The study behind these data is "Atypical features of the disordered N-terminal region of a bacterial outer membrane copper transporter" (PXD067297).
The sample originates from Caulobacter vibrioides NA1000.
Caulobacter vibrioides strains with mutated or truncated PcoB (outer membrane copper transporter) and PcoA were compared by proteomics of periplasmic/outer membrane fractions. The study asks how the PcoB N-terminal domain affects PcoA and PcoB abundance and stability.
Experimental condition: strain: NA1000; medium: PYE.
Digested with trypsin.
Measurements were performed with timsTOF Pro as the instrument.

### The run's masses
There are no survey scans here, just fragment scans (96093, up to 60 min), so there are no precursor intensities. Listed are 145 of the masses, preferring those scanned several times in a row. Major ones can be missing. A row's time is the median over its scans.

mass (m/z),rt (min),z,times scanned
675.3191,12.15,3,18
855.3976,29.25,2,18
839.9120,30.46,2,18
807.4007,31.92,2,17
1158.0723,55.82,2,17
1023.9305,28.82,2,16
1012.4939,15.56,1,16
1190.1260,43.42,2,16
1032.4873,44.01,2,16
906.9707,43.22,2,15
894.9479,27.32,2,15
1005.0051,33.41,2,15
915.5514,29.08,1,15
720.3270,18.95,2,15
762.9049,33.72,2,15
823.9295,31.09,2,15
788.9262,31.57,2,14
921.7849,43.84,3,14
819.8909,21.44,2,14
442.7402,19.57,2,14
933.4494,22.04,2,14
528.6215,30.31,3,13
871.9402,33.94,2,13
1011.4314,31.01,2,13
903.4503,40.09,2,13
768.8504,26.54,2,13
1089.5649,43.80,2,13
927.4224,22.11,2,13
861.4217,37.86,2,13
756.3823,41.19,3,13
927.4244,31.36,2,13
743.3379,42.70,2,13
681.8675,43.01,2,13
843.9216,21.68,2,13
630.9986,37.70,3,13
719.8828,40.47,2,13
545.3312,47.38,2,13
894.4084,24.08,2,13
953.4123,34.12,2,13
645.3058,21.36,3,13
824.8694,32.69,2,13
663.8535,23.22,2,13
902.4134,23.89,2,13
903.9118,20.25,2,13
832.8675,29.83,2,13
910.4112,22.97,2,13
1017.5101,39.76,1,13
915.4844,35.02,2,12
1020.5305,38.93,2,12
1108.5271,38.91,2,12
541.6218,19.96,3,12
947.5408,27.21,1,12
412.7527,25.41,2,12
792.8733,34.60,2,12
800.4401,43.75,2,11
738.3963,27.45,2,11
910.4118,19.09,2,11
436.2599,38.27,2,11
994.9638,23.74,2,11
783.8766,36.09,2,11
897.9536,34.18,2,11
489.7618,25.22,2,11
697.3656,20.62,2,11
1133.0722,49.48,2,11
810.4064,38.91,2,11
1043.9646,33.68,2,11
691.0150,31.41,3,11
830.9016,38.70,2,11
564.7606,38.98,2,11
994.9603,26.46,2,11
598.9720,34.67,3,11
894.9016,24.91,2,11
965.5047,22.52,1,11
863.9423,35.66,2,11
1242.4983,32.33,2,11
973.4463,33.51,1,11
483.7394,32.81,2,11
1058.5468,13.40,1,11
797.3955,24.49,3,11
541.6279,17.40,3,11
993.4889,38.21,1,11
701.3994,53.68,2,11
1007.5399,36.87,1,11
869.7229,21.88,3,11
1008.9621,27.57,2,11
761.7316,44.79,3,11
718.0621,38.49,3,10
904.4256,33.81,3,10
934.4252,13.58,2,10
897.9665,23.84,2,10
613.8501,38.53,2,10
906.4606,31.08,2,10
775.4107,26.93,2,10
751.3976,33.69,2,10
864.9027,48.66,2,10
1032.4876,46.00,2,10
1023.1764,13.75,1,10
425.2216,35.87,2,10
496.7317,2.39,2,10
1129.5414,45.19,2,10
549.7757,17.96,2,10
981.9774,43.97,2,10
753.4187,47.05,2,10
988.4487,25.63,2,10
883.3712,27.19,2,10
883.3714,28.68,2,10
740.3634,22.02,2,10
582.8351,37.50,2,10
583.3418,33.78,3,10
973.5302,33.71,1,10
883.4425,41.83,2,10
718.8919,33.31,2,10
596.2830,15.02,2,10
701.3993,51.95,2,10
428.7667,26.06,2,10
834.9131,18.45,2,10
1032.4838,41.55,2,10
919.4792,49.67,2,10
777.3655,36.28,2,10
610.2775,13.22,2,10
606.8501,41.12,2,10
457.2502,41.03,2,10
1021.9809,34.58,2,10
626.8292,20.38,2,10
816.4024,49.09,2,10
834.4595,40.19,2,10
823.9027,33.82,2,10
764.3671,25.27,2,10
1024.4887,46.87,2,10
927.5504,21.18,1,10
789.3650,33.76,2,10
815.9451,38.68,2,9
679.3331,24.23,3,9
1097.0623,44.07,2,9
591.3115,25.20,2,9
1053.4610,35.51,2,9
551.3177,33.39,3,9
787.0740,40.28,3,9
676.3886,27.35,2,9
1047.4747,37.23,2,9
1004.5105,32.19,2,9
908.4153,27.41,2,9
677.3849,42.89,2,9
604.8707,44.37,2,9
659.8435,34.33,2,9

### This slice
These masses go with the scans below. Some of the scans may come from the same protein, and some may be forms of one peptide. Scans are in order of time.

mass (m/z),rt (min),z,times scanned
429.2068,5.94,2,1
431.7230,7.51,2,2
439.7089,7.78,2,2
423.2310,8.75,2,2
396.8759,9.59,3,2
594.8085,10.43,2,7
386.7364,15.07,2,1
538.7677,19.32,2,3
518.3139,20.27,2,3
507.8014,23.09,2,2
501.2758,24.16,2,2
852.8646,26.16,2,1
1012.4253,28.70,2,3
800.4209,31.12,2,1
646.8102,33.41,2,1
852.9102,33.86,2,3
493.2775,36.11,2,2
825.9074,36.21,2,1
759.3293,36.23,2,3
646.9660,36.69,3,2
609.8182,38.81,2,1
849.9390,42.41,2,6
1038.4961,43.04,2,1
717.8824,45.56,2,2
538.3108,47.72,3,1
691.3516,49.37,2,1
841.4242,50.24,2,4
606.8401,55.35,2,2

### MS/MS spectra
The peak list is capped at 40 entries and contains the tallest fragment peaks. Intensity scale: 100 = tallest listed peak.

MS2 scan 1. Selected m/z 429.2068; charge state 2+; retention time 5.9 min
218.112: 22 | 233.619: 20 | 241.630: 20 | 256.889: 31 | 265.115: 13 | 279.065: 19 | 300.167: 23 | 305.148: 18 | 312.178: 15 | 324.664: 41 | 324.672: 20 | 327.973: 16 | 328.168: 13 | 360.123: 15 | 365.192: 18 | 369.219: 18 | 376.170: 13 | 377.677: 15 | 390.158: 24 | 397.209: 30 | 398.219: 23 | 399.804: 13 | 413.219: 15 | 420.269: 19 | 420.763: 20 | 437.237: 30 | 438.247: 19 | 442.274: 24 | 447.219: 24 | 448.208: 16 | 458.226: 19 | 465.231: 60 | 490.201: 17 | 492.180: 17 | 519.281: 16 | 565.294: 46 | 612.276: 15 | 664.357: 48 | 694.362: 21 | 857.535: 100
Matched peaks: -
Call: no peptide assigned

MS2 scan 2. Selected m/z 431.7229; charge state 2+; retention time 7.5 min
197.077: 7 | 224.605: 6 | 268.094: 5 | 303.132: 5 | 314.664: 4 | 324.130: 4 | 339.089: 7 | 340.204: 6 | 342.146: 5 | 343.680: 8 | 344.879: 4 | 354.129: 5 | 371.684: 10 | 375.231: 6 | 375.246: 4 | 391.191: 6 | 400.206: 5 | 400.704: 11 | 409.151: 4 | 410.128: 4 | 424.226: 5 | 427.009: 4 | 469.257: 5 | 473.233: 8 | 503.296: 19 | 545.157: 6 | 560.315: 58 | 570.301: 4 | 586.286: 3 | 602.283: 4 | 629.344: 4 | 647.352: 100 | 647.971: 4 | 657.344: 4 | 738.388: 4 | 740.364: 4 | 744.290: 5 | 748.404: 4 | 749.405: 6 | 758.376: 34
Matched peaks: 375.23 [y3 +TVR], 503.30 [y5 +GA], 560.32 [y6 +G], 647.35 [y7 +S], 748.40 [y8 +T], 303.13 [b3 +NTS], 629.34 [y7-H2O], 342.15 [b4-H2O]
Call: NTSGGATVR (0.99)

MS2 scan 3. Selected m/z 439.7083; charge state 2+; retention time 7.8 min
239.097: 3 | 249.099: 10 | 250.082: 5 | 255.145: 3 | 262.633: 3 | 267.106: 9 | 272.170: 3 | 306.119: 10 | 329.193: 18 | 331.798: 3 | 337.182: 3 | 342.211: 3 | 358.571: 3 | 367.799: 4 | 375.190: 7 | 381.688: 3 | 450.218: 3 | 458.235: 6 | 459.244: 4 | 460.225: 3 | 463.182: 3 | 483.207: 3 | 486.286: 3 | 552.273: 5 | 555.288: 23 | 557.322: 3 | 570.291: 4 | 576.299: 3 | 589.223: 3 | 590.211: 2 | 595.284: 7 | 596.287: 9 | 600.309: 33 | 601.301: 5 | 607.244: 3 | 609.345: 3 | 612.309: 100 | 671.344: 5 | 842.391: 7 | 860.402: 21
Matched peaks: 272.17 [y2 +PR], 329.19 [y3 +G], 458.24 [y4 +E], 555.29 [y5 +P], 612.31 [y6 +G], 375.19 [y7++ +H], 267.11 [b2 +EH], 607.24 [b6], 255.15 [y2-NH3], 595.28 [y6-NH3], 249.10 [b2-H2O], 306.12 [b3-H2O]
Call: EHGPEGPR (0.99)

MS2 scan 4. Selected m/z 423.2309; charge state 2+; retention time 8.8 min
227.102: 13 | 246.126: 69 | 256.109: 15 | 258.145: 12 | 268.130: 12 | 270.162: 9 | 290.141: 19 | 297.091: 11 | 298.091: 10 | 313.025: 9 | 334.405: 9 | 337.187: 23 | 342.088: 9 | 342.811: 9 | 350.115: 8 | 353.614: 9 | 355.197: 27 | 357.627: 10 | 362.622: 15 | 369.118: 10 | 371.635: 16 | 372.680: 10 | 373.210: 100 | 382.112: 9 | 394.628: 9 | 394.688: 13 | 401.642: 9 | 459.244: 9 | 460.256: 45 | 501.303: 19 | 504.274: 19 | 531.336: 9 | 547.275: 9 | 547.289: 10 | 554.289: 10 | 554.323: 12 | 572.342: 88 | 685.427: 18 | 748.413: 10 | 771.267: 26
Matched peaks: 373.21 [y3 +PEK], 501.30 [y4 +K], 572.34 [y5 +A], 685.43 [y6 +L], 258.15 [y2-H2O], 355.20 [y3-H2O], 554.32 [y5-H2O], 256.11 [b2-H2O], 246.13 [a2], 227.10 [int PE]
Call: C(+57.02)LAKPEK (0.98)

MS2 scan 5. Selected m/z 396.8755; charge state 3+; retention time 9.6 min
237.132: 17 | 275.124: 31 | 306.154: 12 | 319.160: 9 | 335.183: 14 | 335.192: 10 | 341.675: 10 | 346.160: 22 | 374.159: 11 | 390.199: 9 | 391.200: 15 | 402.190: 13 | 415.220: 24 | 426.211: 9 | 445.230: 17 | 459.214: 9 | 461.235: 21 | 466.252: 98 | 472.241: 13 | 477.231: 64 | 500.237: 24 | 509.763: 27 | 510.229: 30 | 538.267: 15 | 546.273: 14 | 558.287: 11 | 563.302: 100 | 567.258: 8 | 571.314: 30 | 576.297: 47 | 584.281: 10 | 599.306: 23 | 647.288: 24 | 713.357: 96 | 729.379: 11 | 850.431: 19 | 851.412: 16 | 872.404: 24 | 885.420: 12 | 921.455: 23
Matched peaks: 319.16 [y3 +DGK], 390.20 [y4 +A], 477.23 [y5 +S], 576.30 [y6 +V], 713.36 [y7 +H], 850.43 [y8 +H], 921.46 [y9 +A], 461.24 [y9++], 509.76 [y10++ +P], 538.27 [y11++ +G], 459.21 [y5-H2O], 558.29 [y6-H2O], 391.20 [prec-NH3+++], 306.15 [int PAH], 346.16 [int AHH], 445.23 [int AHHV]
Call: IGPAHHVSADGK (0.99)

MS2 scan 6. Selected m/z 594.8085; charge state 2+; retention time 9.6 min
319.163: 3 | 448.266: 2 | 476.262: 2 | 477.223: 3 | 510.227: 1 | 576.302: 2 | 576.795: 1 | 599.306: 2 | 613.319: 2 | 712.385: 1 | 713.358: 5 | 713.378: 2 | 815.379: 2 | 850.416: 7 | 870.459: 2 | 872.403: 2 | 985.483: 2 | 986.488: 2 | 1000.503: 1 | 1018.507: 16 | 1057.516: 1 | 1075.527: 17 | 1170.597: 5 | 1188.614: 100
The same neutral mass as scan 5, at another charge and at about the same time. Shared peaks include scan 5's y3, y5, y6, y7 and y8.
Matched peaks: 319.16 [y3 +DGK], 477.22 [y5 +SA], 576.30 [y6 +V], 713.36 [y7 +H], 850.42 [y8 +H], 1018.51 [y10 +PA], 1075.53 [y11 +G], 476.26 [b5], 613.32 [b6 +H], 712.39 [b7 +V], 870.46 [b9 +SA], 985.48 [b10 +D], 1000.50 [y10-H2O], 1057.52 [y11-H2O], 448.27 [a5], 1188.61 [prec], 986.49 [b10 isotope]
Call: IGPAHHVSADGK (0.99)

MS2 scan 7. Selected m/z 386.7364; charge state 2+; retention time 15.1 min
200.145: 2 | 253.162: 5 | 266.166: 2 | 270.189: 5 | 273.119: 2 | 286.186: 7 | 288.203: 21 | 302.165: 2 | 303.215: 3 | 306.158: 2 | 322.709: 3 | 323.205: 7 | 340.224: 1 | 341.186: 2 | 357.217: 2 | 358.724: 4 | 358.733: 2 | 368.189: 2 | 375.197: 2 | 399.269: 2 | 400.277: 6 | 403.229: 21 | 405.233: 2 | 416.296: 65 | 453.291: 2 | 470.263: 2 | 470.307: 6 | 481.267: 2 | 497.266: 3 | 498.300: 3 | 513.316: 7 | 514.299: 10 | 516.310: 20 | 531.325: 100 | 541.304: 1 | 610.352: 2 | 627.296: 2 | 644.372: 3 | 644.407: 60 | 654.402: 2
Matched peaks: 303.22 [y2 +RK], 416.30 [y3 +L], 531.33 [y4 +D], 266.17 [y4++], 644.41 [y5 +L], 322.71 [y5++], 470.26 [b5], 286.19 [y2-NH3], 399.27 [y3-NH3], 513.32 [y4-H2O], 514.30 [y4-NH3], 498.30 [int LDLR]
Call: GALDLRK (0.95)

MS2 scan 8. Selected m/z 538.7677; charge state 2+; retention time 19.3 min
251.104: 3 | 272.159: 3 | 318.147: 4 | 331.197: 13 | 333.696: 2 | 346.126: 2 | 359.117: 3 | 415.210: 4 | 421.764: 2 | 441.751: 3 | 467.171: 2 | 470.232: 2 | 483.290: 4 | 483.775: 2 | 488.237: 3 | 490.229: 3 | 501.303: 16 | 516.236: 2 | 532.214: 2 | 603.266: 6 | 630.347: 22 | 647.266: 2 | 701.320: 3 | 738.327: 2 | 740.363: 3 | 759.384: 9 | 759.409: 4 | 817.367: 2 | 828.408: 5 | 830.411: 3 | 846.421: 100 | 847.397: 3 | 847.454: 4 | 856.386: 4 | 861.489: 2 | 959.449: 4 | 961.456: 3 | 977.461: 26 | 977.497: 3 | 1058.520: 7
Matched peaks: 331.20 [y3 +SPK], 501.30 [y5 +GL], 630.35 [y6 +E], 759.38 [y7 +E], 846.42 [y8 +S], 977.46 [y9 +M], 318.15 [b3 +VMS], 483.29 [y5-H2O], 828.41 [y8-H2O], 959.45 [y9-H2O], 346.13 [int SEE]
Call: VMSEEGLSPK (0.99)

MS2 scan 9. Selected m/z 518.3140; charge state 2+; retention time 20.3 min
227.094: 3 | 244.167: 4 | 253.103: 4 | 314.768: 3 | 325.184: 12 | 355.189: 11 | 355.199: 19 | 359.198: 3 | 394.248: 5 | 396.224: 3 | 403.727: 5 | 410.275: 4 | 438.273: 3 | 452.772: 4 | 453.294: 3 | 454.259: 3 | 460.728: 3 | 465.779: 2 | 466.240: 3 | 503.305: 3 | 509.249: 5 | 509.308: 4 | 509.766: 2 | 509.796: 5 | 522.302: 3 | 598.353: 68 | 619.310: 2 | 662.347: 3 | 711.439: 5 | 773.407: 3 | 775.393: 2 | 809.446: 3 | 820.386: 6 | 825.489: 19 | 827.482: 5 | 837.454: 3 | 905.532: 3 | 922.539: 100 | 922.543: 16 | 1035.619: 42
Matched peaks: 244.17 [y2 +PK], 598.35 [y5 +PEK], 711.44 [y6 +L], 825.49 [y7 +N], 922.54 [y8 +P], 325.18 [b3 +IPN], 438.27 [b4 +L], 452.77 [y8-H2O++], 410.28 [a4], 509.31 [prec-H2O++], 509.80 [prec-NH3++], 1035.62 [prec], 355.20 [int PEK]
Call: IPNLPEKPK (0.99)

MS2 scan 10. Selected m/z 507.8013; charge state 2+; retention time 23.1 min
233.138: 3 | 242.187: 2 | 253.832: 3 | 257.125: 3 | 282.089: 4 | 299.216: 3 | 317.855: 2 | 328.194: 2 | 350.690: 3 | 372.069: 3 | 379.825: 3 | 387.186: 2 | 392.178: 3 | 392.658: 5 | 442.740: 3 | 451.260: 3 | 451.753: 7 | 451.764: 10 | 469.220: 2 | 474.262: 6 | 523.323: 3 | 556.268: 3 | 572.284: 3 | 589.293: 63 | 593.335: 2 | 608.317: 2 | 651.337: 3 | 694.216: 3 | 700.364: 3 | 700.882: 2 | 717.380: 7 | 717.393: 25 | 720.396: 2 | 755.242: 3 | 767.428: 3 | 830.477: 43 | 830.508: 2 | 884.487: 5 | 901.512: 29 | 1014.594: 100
Matched peaks: 474.26 [y4], 589.29 [y5 +D], 717.39 [y6 +K], 830.48 [y7 +L], 901.51 [y8 +A], 451.26 [y8++], 328.19 [y3-NH3], 700.36 [y6-NH3], 350.69 [y6-NH3++], 884.49 [y8-NH3], 442.74 [y8-NH3++], 523.32 [b5-H2O], 1014.59 [prec], 242.19 [int LK]
Call: LALKDEIGR (0.99)

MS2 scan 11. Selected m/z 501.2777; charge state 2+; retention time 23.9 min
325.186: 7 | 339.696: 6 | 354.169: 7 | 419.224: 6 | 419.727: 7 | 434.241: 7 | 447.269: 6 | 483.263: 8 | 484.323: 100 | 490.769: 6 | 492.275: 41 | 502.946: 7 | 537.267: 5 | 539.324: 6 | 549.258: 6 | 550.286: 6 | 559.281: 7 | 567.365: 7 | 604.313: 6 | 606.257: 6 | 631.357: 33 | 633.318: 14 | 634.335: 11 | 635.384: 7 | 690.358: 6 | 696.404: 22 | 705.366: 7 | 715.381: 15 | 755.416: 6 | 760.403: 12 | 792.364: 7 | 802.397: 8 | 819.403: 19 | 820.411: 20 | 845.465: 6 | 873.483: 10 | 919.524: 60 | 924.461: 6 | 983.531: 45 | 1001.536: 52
Matched peaks: 484.32 [y4], 631.36 [y5 +M(+15.99)], 760.40 [y6 +E], 873.48 [y7 +L], 567.37 [y5-CH4SO], 696.40 [y6-CH4SO], 354.17 [b3-NH3], 492.28 [prec-H2O++]
Call: QLEM(+15.99)PVIR (0.99)

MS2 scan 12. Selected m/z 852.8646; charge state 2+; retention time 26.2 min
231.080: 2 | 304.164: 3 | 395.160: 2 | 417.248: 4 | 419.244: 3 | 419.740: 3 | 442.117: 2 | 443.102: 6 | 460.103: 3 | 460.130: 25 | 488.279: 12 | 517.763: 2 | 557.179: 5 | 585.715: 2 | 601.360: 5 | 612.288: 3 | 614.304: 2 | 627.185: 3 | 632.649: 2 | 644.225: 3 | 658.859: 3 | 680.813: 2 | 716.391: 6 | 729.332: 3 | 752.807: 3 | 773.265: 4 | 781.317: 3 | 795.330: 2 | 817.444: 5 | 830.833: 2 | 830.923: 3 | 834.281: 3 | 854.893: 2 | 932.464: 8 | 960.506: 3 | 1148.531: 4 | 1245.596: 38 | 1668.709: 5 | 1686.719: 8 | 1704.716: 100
Matched peaks: 304.16 [y2 +ER], 417.25 [y3 +I], 488.28 [y4 +A], 601.36 [y5 +I], 716.39 [y6 +D], 817.44 [y7 +T], 932.46 [y8 +D], 1148.53 [y10 +SE], 1245.60 [y11 +P], 680.81 [y12++ +D], 460.13 [b4], 557.18 [b5 +P], 644.23 [b6 +S], 773.27 [b7 +E], 614.30 [y11-H2O++], 729.33 [y13-H2O++], 442.12 [b4-H2O], 443.10 [b4-NH3], 627.19 [b6-NH3], 1704.72 [prec]
Call: NDDDPSEDTDIAIER (0.99)

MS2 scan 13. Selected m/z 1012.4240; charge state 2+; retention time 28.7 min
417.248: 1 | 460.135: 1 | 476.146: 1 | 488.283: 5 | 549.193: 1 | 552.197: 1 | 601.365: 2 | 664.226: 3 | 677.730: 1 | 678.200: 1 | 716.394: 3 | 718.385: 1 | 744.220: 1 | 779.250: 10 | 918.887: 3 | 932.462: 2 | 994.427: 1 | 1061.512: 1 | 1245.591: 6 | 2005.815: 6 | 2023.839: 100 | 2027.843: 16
Against scan 12, this peptide measures about 319.12 Da heavier. Recurring here: scan 12's y3, y4, y5, y6, y8 and y11. Shifted by that mass: that scan's b4 to 779.25 (b7 here).
Matched peaks: 417.25 [y3 +IER], 488.28 [y4 +A], 601.37 [y5 +I], 716.39 [y6 +D], 932.46 [y8 +DT], 1061.51 [y9 +E], 1245.59 [y11 +PS], 549.19 [b5], 664.23 [b6 +D], 779.25 [b7 +D], 2023.84 [prec], 476.15 [int MNDD]
Call: TSMNDDDPSEDTDIAIER (0.99)

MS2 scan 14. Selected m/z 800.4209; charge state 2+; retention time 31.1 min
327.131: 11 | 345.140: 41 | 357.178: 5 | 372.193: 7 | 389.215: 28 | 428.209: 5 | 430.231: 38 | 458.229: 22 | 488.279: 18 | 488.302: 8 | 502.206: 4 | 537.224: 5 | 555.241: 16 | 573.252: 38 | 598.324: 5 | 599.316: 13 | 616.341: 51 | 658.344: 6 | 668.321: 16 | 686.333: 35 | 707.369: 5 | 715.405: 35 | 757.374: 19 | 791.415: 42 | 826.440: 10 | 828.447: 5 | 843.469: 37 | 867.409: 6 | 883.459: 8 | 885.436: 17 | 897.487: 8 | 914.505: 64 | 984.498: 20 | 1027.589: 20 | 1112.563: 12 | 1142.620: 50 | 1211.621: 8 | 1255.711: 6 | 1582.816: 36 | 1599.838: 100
Matched peaks: 389.22 [y3 +QNK], 488.28 [y4 +V], 616.34 [y5 +Q], 715.41 [y6 +V], 843.47 [y7 +Q], 914.51 [y8 +A], 1027.59 [y9 +I], 1142.62 [y10 +D], 1255.71 [y11 +I], 345.14 [b4], 458.23 [b5 +I], 573.25 [b6 +D], 686.33 [b7 +I], 757.37 [b8 +A], 885.44 [b9 +Q], 984.50 [b10 +V], 1112.56 [b11 +Q], 1211.62 [b12 +V], 372.19 [y3-NH3], 599.32 [y5-NH3], 826.44 [y7-NH3], 897.49 [y8-NH3], 327.13 [b4-H2O], 555.24 [b6-H2O], 668.32 [b7-H2O], 867.41 [b9-H2O], 430.23 [a5], 658.34 [a7], 791.42 [prec-H2O++], 1599.84 [prec]
Call: AGTDIDIAQVQVQNK (0.99)

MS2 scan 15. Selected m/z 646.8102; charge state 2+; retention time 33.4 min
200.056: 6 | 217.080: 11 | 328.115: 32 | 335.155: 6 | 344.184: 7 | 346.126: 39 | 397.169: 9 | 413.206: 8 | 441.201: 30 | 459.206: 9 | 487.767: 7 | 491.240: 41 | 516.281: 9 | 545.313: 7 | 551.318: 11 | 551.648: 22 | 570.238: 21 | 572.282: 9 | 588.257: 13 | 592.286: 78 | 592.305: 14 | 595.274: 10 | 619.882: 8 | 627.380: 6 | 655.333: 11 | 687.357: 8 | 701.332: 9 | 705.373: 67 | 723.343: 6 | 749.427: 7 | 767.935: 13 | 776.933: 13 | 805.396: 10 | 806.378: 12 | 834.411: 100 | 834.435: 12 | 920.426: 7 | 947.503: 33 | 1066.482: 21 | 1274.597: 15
Matched peaks: 491.24 [y5], 592.29 [y6 +T], 705.37 [y7 +L], 834.41 [y8 +E], 947.50 [y9 +I], 346.13 [b3 +DET], 459.21 [b4 +I], 588.26 [b5 +E], 701.33 [b6 +L], 687.36 [y7-H2O], 344.18 [y7-H2O++], 328.12 [b3-H2O], 441.20 [b4-H2O], 570.24 [b5-H2O], 217.08 [a2]
Call: DETIELTGMAGR (0.90)

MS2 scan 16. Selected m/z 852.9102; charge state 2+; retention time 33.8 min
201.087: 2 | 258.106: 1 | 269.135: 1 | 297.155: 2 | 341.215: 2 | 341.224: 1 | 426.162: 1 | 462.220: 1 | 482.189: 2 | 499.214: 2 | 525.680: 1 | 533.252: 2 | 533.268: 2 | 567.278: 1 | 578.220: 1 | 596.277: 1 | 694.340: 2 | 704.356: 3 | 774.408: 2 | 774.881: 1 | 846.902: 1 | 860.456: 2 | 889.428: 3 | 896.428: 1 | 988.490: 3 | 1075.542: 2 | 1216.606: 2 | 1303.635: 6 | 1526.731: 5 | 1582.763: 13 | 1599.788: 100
Matched peaks: -
Call: unassigned

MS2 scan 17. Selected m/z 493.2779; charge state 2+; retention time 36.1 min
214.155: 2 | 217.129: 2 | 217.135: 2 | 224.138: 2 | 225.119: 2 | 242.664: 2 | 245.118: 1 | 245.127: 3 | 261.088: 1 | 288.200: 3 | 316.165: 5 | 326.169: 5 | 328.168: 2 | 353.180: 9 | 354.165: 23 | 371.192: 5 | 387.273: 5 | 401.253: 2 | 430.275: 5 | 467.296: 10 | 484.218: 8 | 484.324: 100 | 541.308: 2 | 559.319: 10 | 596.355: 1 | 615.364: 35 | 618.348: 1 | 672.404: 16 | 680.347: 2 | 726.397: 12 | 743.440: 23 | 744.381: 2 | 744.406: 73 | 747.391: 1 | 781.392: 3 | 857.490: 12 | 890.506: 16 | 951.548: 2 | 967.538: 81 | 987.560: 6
Compared with scan 11, this peptide measures about 16.00 Da lighter. Recurring here: scan 11's y4. Shifted by that mass: that scan's y5 to 615.36, y6 to 744.41, y7 to 857.49.
Matched peaks: 288.20 [y2 +IR], 387.27 [y3 +V], 484.32 [y4 +P], 242.66 [y4++], 615.36 [y5 +M], 744.41 [y6 +E], 857.49 [y7 +L], 371.19 [b3 +QLE], 467.30 [y4-NH3], 726.40 [y6-H2O], 224.14 [b2-H2O], 353.18 [b3-H2O], 354.17 [b3-NH3], 484.22 [b4-H2O], 680.35 [b6-H2O], 214.16 [a2], 261.09 [int EM], 328.17 [int MPV]
Call: QLEMPVIR (0.99)

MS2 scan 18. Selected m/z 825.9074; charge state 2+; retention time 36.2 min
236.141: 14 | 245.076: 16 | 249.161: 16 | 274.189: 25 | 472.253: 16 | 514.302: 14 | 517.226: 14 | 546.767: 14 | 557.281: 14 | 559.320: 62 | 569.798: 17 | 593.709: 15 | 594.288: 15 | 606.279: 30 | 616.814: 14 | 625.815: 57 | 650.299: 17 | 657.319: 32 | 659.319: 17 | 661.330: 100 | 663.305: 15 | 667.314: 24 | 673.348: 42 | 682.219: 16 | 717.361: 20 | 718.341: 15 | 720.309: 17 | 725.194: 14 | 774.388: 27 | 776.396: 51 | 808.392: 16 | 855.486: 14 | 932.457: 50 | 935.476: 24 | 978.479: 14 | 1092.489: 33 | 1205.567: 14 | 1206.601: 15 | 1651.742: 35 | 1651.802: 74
Matched peaks: 673.35 [y5], 774.39 [y6 +T], 932.46 [y8 +GT], 1092.49 [y9 +C(+57.02)], 1205.57 [y10 +L], 667.31 [y11++ +Q], 559.32 [b5], 978.48 [b9], 594.29 [y10-H2O++]
Call: AFVQLC(+57.02)GTTPC(+57.02)QLR (0.90)

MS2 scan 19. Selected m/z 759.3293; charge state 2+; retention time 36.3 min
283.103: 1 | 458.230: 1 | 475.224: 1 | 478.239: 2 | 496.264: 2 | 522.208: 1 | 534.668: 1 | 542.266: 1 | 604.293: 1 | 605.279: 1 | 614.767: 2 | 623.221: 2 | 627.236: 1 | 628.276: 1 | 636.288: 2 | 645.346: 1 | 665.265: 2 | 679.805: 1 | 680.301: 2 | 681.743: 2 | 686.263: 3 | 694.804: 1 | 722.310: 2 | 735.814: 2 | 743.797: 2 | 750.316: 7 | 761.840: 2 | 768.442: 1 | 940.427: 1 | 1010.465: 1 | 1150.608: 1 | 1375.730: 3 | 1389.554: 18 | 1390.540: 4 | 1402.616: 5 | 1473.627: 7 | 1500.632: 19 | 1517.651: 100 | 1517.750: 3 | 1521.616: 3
Matched peaks: -
Call: unassigned

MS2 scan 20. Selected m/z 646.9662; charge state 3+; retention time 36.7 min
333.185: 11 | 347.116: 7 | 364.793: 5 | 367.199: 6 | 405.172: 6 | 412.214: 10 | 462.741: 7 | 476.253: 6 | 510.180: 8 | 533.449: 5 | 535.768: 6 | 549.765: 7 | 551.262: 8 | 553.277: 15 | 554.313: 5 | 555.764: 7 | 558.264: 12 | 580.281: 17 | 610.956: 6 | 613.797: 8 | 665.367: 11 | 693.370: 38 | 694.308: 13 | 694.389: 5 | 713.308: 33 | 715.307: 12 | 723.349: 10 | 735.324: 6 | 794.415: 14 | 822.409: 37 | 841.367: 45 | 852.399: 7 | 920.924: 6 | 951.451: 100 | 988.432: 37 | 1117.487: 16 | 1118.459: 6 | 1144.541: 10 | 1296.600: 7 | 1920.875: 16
Matched peaks: 367.20 [y3 +YGK], 553.28 [y4 +W], 713.31 [y5 +C(+57.02)], 841.37 [y6 +Q], 988.43 [y7 +F], 1117.49 [y8 +E], 580.28 [b7], 693.37 [b8 +L], 822.41 [b9 +E], 951.45 [b10 +E], 549.77 [b11++ +F], 613.80 [b12++ +Q], 794.42 [a9], 347.12 [int C(+57.02)W], 510.18 [int C(+57.02)WY]
Call: VTGHAGGLEEFQC(+57.02)WYGK (0.99)

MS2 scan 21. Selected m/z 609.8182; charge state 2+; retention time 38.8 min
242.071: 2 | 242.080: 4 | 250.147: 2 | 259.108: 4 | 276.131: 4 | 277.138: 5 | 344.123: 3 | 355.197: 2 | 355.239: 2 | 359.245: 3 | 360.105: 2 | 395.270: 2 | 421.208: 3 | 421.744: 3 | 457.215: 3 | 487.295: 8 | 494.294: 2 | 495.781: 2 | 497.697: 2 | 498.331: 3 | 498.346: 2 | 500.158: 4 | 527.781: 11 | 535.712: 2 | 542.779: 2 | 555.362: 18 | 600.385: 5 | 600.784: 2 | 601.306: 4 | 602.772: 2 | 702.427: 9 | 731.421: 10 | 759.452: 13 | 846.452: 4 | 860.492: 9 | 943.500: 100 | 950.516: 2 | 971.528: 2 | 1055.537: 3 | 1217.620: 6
Matched peaks: 359.25 [y3 +IAR], 487.30 [y4 +Q], 600.39 [y5 +L], 731.42 [y6 +M], 846.45 [y7 +D], 943.50 [y8 +P], 276.13 [b2 +FQ], 527.78 [y9-NH3++], 259.11 [b2-NH3], 601.31 [prec-NH3++]
Call: FQPDMLQIAR (0.99)

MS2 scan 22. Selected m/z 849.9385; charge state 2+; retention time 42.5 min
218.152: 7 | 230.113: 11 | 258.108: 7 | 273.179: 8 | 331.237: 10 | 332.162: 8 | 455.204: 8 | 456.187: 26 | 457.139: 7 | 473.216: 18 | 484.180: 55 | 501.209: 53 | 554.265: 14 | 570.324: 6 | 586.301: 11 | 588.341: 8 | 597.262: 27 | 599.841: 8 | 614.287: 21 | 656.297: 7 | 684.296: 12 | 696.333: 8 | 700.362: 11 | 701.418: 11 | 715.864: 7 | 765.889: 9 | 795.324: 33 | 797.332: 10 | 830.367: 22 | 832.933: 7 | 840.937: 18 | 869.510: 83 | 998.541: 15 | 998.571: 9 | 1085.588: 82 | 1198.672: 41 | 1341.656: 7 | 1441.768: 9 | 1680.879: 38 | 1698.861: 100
Matched peaks: 218.15 [y2 +AK], 331.24 [y3 +I], 588.34 [y5 +QE], 701.42 [y6 +I], 869.51 [y8 +PA], 998.54 [y9 +E], 1085.59 [y10 +S], 1198.67 [y11 +I], 599.84 [y11++], 1441.77 [y13 +GW], 258.11 [b2 +QE], 501.21 [b4 +GW], 614.29 [b5 +I], 830.37 [b7 +SE], 570.32 [y5-H2O], 484.18 [b4-NH3], 597.26 [b5-NH3], 684.30 [b6-NH3], 230.11 [a2], 473.22 [a4], 586.30 [a5], 840.94 [prec-H2O++], 1698.86 [prec]
Call: QEGWISEPAIQEIAK (0.99)

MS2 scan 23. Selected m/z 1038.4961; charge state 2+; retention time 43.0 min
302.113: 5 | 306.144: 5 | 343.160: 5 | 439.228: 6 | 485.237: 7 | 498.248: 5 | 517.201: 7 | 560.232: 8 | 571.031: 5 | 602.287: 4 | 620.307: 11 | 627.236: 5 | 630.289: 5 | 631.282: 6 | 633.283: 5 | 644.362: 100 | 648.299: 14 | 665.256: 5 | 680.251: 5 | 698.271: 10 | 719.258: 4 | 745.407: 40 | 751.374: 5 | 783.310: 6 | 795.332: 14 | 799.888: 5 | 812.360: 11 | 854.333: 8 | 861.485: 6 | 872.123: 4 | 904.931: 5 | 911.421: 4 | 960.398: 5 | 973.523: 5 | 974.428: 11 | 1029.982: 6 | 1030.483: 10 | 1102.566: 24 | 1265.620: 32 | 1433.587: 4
Matched peaks: 644.36 [y6], 745.41 [y7 +T], 973.52 [y9 +DL], 1102.57 [y10 +E], 1265.62 [y11 +Y], 485.24 [b5], 648.30 [b6 +Y], 974.43 [b8 +YY], 630.29 [b6-H2O], 620.31 [a6], 1029.98 [prec-NH3++], 343.16 [int IND], 1030.48 [prec-NH3++ isotope]
Call: AAINDYYYEDLTPESLAK (0.90)

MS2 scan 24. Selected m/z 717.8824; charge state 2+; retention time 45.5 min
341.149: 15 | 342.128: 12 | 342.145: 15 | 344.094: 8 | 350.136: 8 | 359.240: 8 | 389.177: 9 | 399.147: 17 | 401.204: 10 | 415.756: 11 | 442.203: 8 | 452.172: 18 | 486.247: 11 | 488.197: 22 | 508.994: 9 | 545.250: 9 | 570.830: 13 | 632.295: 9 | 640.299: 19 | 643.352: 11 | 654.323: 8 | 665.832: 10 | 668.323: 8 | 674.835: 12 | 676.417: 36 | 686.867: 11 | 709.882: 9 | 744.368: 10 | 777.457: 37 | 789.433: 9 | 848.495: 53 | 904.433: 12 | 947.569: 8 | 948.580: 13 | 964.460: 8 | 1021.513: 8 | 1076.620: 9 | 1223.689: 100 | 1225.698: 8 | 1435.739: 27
Matched peaks: 359.24 [y3 +LAR], 676.42 [y6 +FIG], 777.46 [y7 +T], 848.50 [y8 +A], 947.57 [y9 +V], 488.20 [b5], 415.76 [y8-H2O++], 342.13 [b3-H2O], 399.15 [b4-H2O], 640.30 [b7-H2O]
Call: EETGAVATFIGLAR (0.90)

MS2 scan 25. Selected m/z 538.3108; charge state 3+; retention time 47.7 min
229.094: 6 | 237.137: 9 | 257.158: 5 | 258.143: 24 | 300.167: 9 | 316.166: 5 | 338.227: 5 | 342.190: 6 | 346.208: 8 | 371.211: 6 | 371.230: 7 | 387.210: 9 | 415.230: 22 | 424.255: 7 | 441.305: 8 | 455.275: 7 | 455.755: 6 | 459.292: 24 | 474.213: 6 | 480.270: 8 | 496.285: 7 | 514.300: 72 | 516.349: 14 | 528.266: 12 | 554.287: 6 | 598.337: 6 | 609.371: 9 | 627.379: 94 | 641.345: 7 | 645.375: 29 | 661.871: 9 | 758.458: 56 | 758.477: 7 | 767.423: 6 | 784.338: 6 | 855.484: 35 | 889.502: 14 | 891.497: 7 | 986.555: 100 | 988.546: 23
Matched peaks: 346.21 [y3 +AQK], 459.29 [y4 +L], 645.38 [y5 +W], 758.46 [y6 +L], 889.50 [y7 +M], 986.56 [y8 +P], 257.16 [b2 +KQ], 415.23 [b4 +SA], 514.30 [b5 +V], 627.38 [b6 +I], 855.48 [b8 +PM], 258.14 [y2-NH3], 371.21 [y6-NH3++], 496.29 [b5-H2O], 609.37 [b6-H2O], 371.23 [int SAVI], 528.27 [int PMLW], 641.35 [int PMLWL]
Call: KQSAVIPMLWLAQK (0.99)

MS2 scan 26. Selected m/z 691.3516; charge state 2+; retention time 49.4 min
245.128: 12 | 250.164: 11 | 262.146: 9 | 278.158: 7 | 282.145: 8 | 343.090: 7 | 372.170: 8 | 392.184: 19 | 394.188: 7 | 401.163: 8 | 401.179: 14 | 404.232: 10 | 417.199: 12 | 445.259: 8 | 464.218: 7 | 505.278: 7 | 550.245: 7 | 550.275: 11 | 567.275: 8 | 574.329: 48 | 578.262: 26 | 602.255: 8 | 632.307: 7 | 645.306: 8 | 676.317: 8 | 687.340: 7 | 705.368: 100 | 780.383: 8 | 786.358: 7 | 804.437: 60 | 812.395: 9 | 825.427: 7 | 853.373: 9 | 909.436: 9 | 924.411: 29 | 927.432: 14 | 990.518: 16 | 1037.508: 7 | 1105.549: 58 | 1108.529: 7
Matched peaks: 262.15 [y2 +SR], 404.23 [y4 +AA], 574.33 [y6 +GL], 705.37 [y7 +M], 804.44 [y8 +V], 990.52 [y9 +W], 1105.55 [y10 +D], 392.18 [b3 +LYD], 578.26 [b4 +W], 245.13 [y2-NH3], 401.18 [int DWV]
Call: LYDWVMGLAASR (0.99)

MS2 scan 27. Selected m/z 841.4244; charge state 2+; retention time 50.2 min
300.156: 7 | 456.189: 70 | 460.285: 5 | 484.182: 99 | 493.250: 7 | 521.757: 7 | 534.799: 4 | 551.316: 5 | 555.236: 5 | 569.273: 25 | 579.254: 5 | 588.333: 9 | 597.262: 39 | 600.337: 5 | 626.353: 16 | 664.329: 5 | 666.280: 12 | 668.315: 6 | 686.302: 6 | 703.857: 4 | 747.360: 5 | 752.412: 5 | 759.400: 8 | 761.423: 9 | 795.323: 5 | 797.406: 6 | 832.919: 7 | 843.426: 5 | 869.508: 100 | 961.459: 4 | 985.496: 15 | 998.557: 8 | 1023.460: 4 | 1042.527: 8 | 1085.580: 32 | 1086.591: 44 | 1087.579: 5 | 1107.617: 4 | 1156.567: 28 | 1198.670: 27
Against scan 22, this peptide measures about 17.03 Da lighter. Recurring here: that scan's y5, y8, y9, y10 and y11. Shifted by that mass: scan 22's b4 to 484.18, b5 to 597.26.
Matched peaks: 588.33 [y5], 869.51 [y8 +PAI], 998.56 [y9 +E], 1085.58 [y10 +S], 1198.67 [y11 +I], 484.18 [b4], 597.26 [b5 +I], 579.25 [b5-H2O], 666.28 [b6-H2O], 795.32 [b7-H2O], 456.19 [a4], 569.27 [a5], 832.92 [prec-NH3++]
Call: (-17.03)-QEGWISEPAIQEIAK (0.90)

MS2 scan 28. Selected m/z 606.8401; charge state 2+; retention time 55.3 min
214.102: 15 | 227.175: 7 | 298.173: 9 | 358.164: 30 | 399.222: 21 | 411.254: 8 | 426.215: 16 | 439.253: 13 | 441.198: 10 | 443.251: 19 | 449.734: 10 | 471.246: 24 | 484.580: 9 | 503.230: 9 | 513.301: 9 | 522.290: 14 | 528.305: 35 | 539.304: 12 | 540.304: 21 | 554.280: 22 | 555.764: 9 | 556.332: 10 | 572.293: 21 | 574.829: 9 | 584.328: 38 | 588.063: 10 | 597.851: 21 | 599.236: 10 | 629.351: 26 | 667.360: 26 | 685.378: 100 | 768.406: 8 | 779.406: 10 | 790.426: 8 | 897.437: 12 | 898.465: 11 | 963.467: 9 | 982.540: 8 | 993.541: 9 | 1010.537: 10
Matched peaks: 528.31 [y5], 629.35 [y6 +T], 358.16 [b3 +LED], 471.25 [b4 +L], 584.33 [b5 +L], 685.38 [b6 +T], 1010.54 [b9 +PDI], 667.36 [b6-H2O], 443.25 [a4], 556.33 [a5], 227.18 [int LL], 439.25 [int PDII]
Call: LEDLLTPDIIA (0.99)

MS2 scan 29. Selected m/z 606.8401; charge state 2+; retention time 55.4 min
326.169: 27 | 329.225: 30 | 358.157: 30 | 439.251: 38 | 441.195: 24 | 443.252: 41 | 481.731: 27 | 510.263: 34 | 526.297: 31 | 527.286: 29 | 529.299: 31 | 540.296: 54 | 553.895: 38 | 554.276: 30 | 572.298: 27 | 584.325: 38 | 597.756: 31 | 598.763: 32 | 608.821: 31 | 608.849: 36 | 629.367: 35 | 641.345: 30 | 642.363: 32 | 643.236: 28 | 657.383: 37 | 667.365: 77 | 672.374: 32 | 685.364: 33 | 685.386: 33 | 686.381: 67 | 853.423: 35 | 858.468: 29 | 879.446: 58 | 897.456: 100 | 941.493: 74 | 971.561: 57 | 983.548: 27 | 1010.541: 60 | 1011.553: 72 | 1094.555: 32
The same precursor as scan 28 and at about the same time. The peaks in common include scan 28's b3, b5, b6 and b9.
Matched peaks: 358.16 [b3 +LED], 584.33 [b5 +LL], 685.39 [b6 +T], 897.46 [b8 +PD], 1010.54 [b9 +I], 667.37 [b6-H2O], 879.45 [b8-H2O], 657.38 [a6], 326.17 [int PDI], 439.25 [int PDII], 443.25 [int DLLT], 1011.55 [b9 isotope]
Call: LEDLLTPDIIA (0.99)

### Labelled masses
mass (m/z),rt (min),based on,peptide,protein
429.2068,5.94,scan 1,unknown,-
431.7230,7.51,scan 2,NTSGGATVR,acrB2
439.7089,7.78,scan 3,EHGPEGPR,moaE
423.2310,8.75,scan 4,C(+57.02)LAKPEK,Conserved hypothetical membrane protein (A0A0H3CAA0)
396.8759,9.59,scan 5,IGPAHHVSADGK,nuoE
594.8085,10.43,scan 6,IGPAHHVSADGK,nuoE
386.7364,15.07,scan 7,GALDLRK,nuoE
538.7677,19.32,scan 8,VMSEEGLSPK,acrB2
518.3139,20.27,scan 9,IPNLPEKPK,nuoE
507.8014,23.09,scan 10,LALKDEIGR,Conserved coiled-coil domain protein (A0A0H3CBH5)
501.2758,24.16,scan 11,QLEM(+15.99)PVIR,nuoE
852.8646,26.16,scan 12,NDDDPSEDTDIAIER,Conserved coiled-coil domain protein (A0A0H3CBH5)
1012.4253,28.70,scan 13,TSMNDDDPSEDTDIAIER,Conserved coiled-coil domain protein (A0A0H3CBH5)
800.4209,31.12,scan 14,AGTDIDIAQVQVQNK,acrB2
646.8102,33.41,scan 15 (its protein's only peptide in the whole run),DETIELTGMAGR,MAPEG family membrane protein (A0A0H3C807) (rests on one peptide)
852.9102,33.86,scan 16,unknown,-
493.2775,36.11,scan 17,QLEMPVIR,nuoE
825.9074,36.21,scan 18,AFVQLC(+57.02)GTTPC(+57.02)QLR,nuoE
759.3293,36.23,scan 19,unknown,-
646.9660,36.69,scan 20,VTGHAGGLEEFQC(+57.02)WYGK,Conserved hypothetical membrane protein (A0A0H3CAA0)
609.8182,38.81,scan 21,FQPDMLQIAR,Conserved coiled-coil domain protein (A0A0H3CBH5)
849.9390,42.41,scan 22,QEGWISEPAIQEIAK,nuoE
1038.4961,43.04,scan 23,AAINDYYYEDLTPESLAK,nuoE
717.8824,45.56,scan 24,EETGAVATFIGLAR,moaE
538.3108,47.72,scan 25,KQSAVIPMLWLAQK,nuoE
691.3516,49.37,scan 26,LYDWVMGLAASR,Conserved hypothetical membrane protein (A0A0H3CAA0)
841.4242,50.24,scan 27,(-17.03)-QEGWISEPAIQEIAK,nuoE
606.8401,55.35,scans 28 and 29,LEDLLTPDIIA,Conserved coiled-coil domain protein (A0A0H3CBH5)

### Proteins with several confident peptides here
- Scans 2, 8 and 14: 3 peptides of Efflux pump membrane transporter (acrB2, A0A0H3C4R5). These scans cover residues 97-111, 254-262 and 420-429 of its 1051 residues.
- Scans 3 and 24: 2 peptides of Molybdopterin synthase catalytic subunit (moaE, Q9AC50). These scans cover residues 24-37 and 124-131 of its 150 residues.
- Scans 4, 20 and 26: 3 peptides of Conserved hypothetical membrane protein (CCNA_02278, A0A0H3CAA0). These scans cover residues 5-16, 45-51 and 87-103 of its 202 residues.
- Scans 5, 6, 7, 9, 11, 17, 18, 22, 23, 25 and 27: 8 peptides of NADH-quinone oxidoreductase chain E (nuoE, A0A0H3C808). These scans cover residues 36-72, 92-112, 118-129, 147-164 and 211-219 of its 228 residues.
- Scans 10, 12, 13, 21, 28 and 29: 5 peptides of Conserved coiled-coil domain protein (CCNA_03397, A0A0H3CBH5). These scans cover residues 2-19, 42-51 and 57-76 of its 76 residues.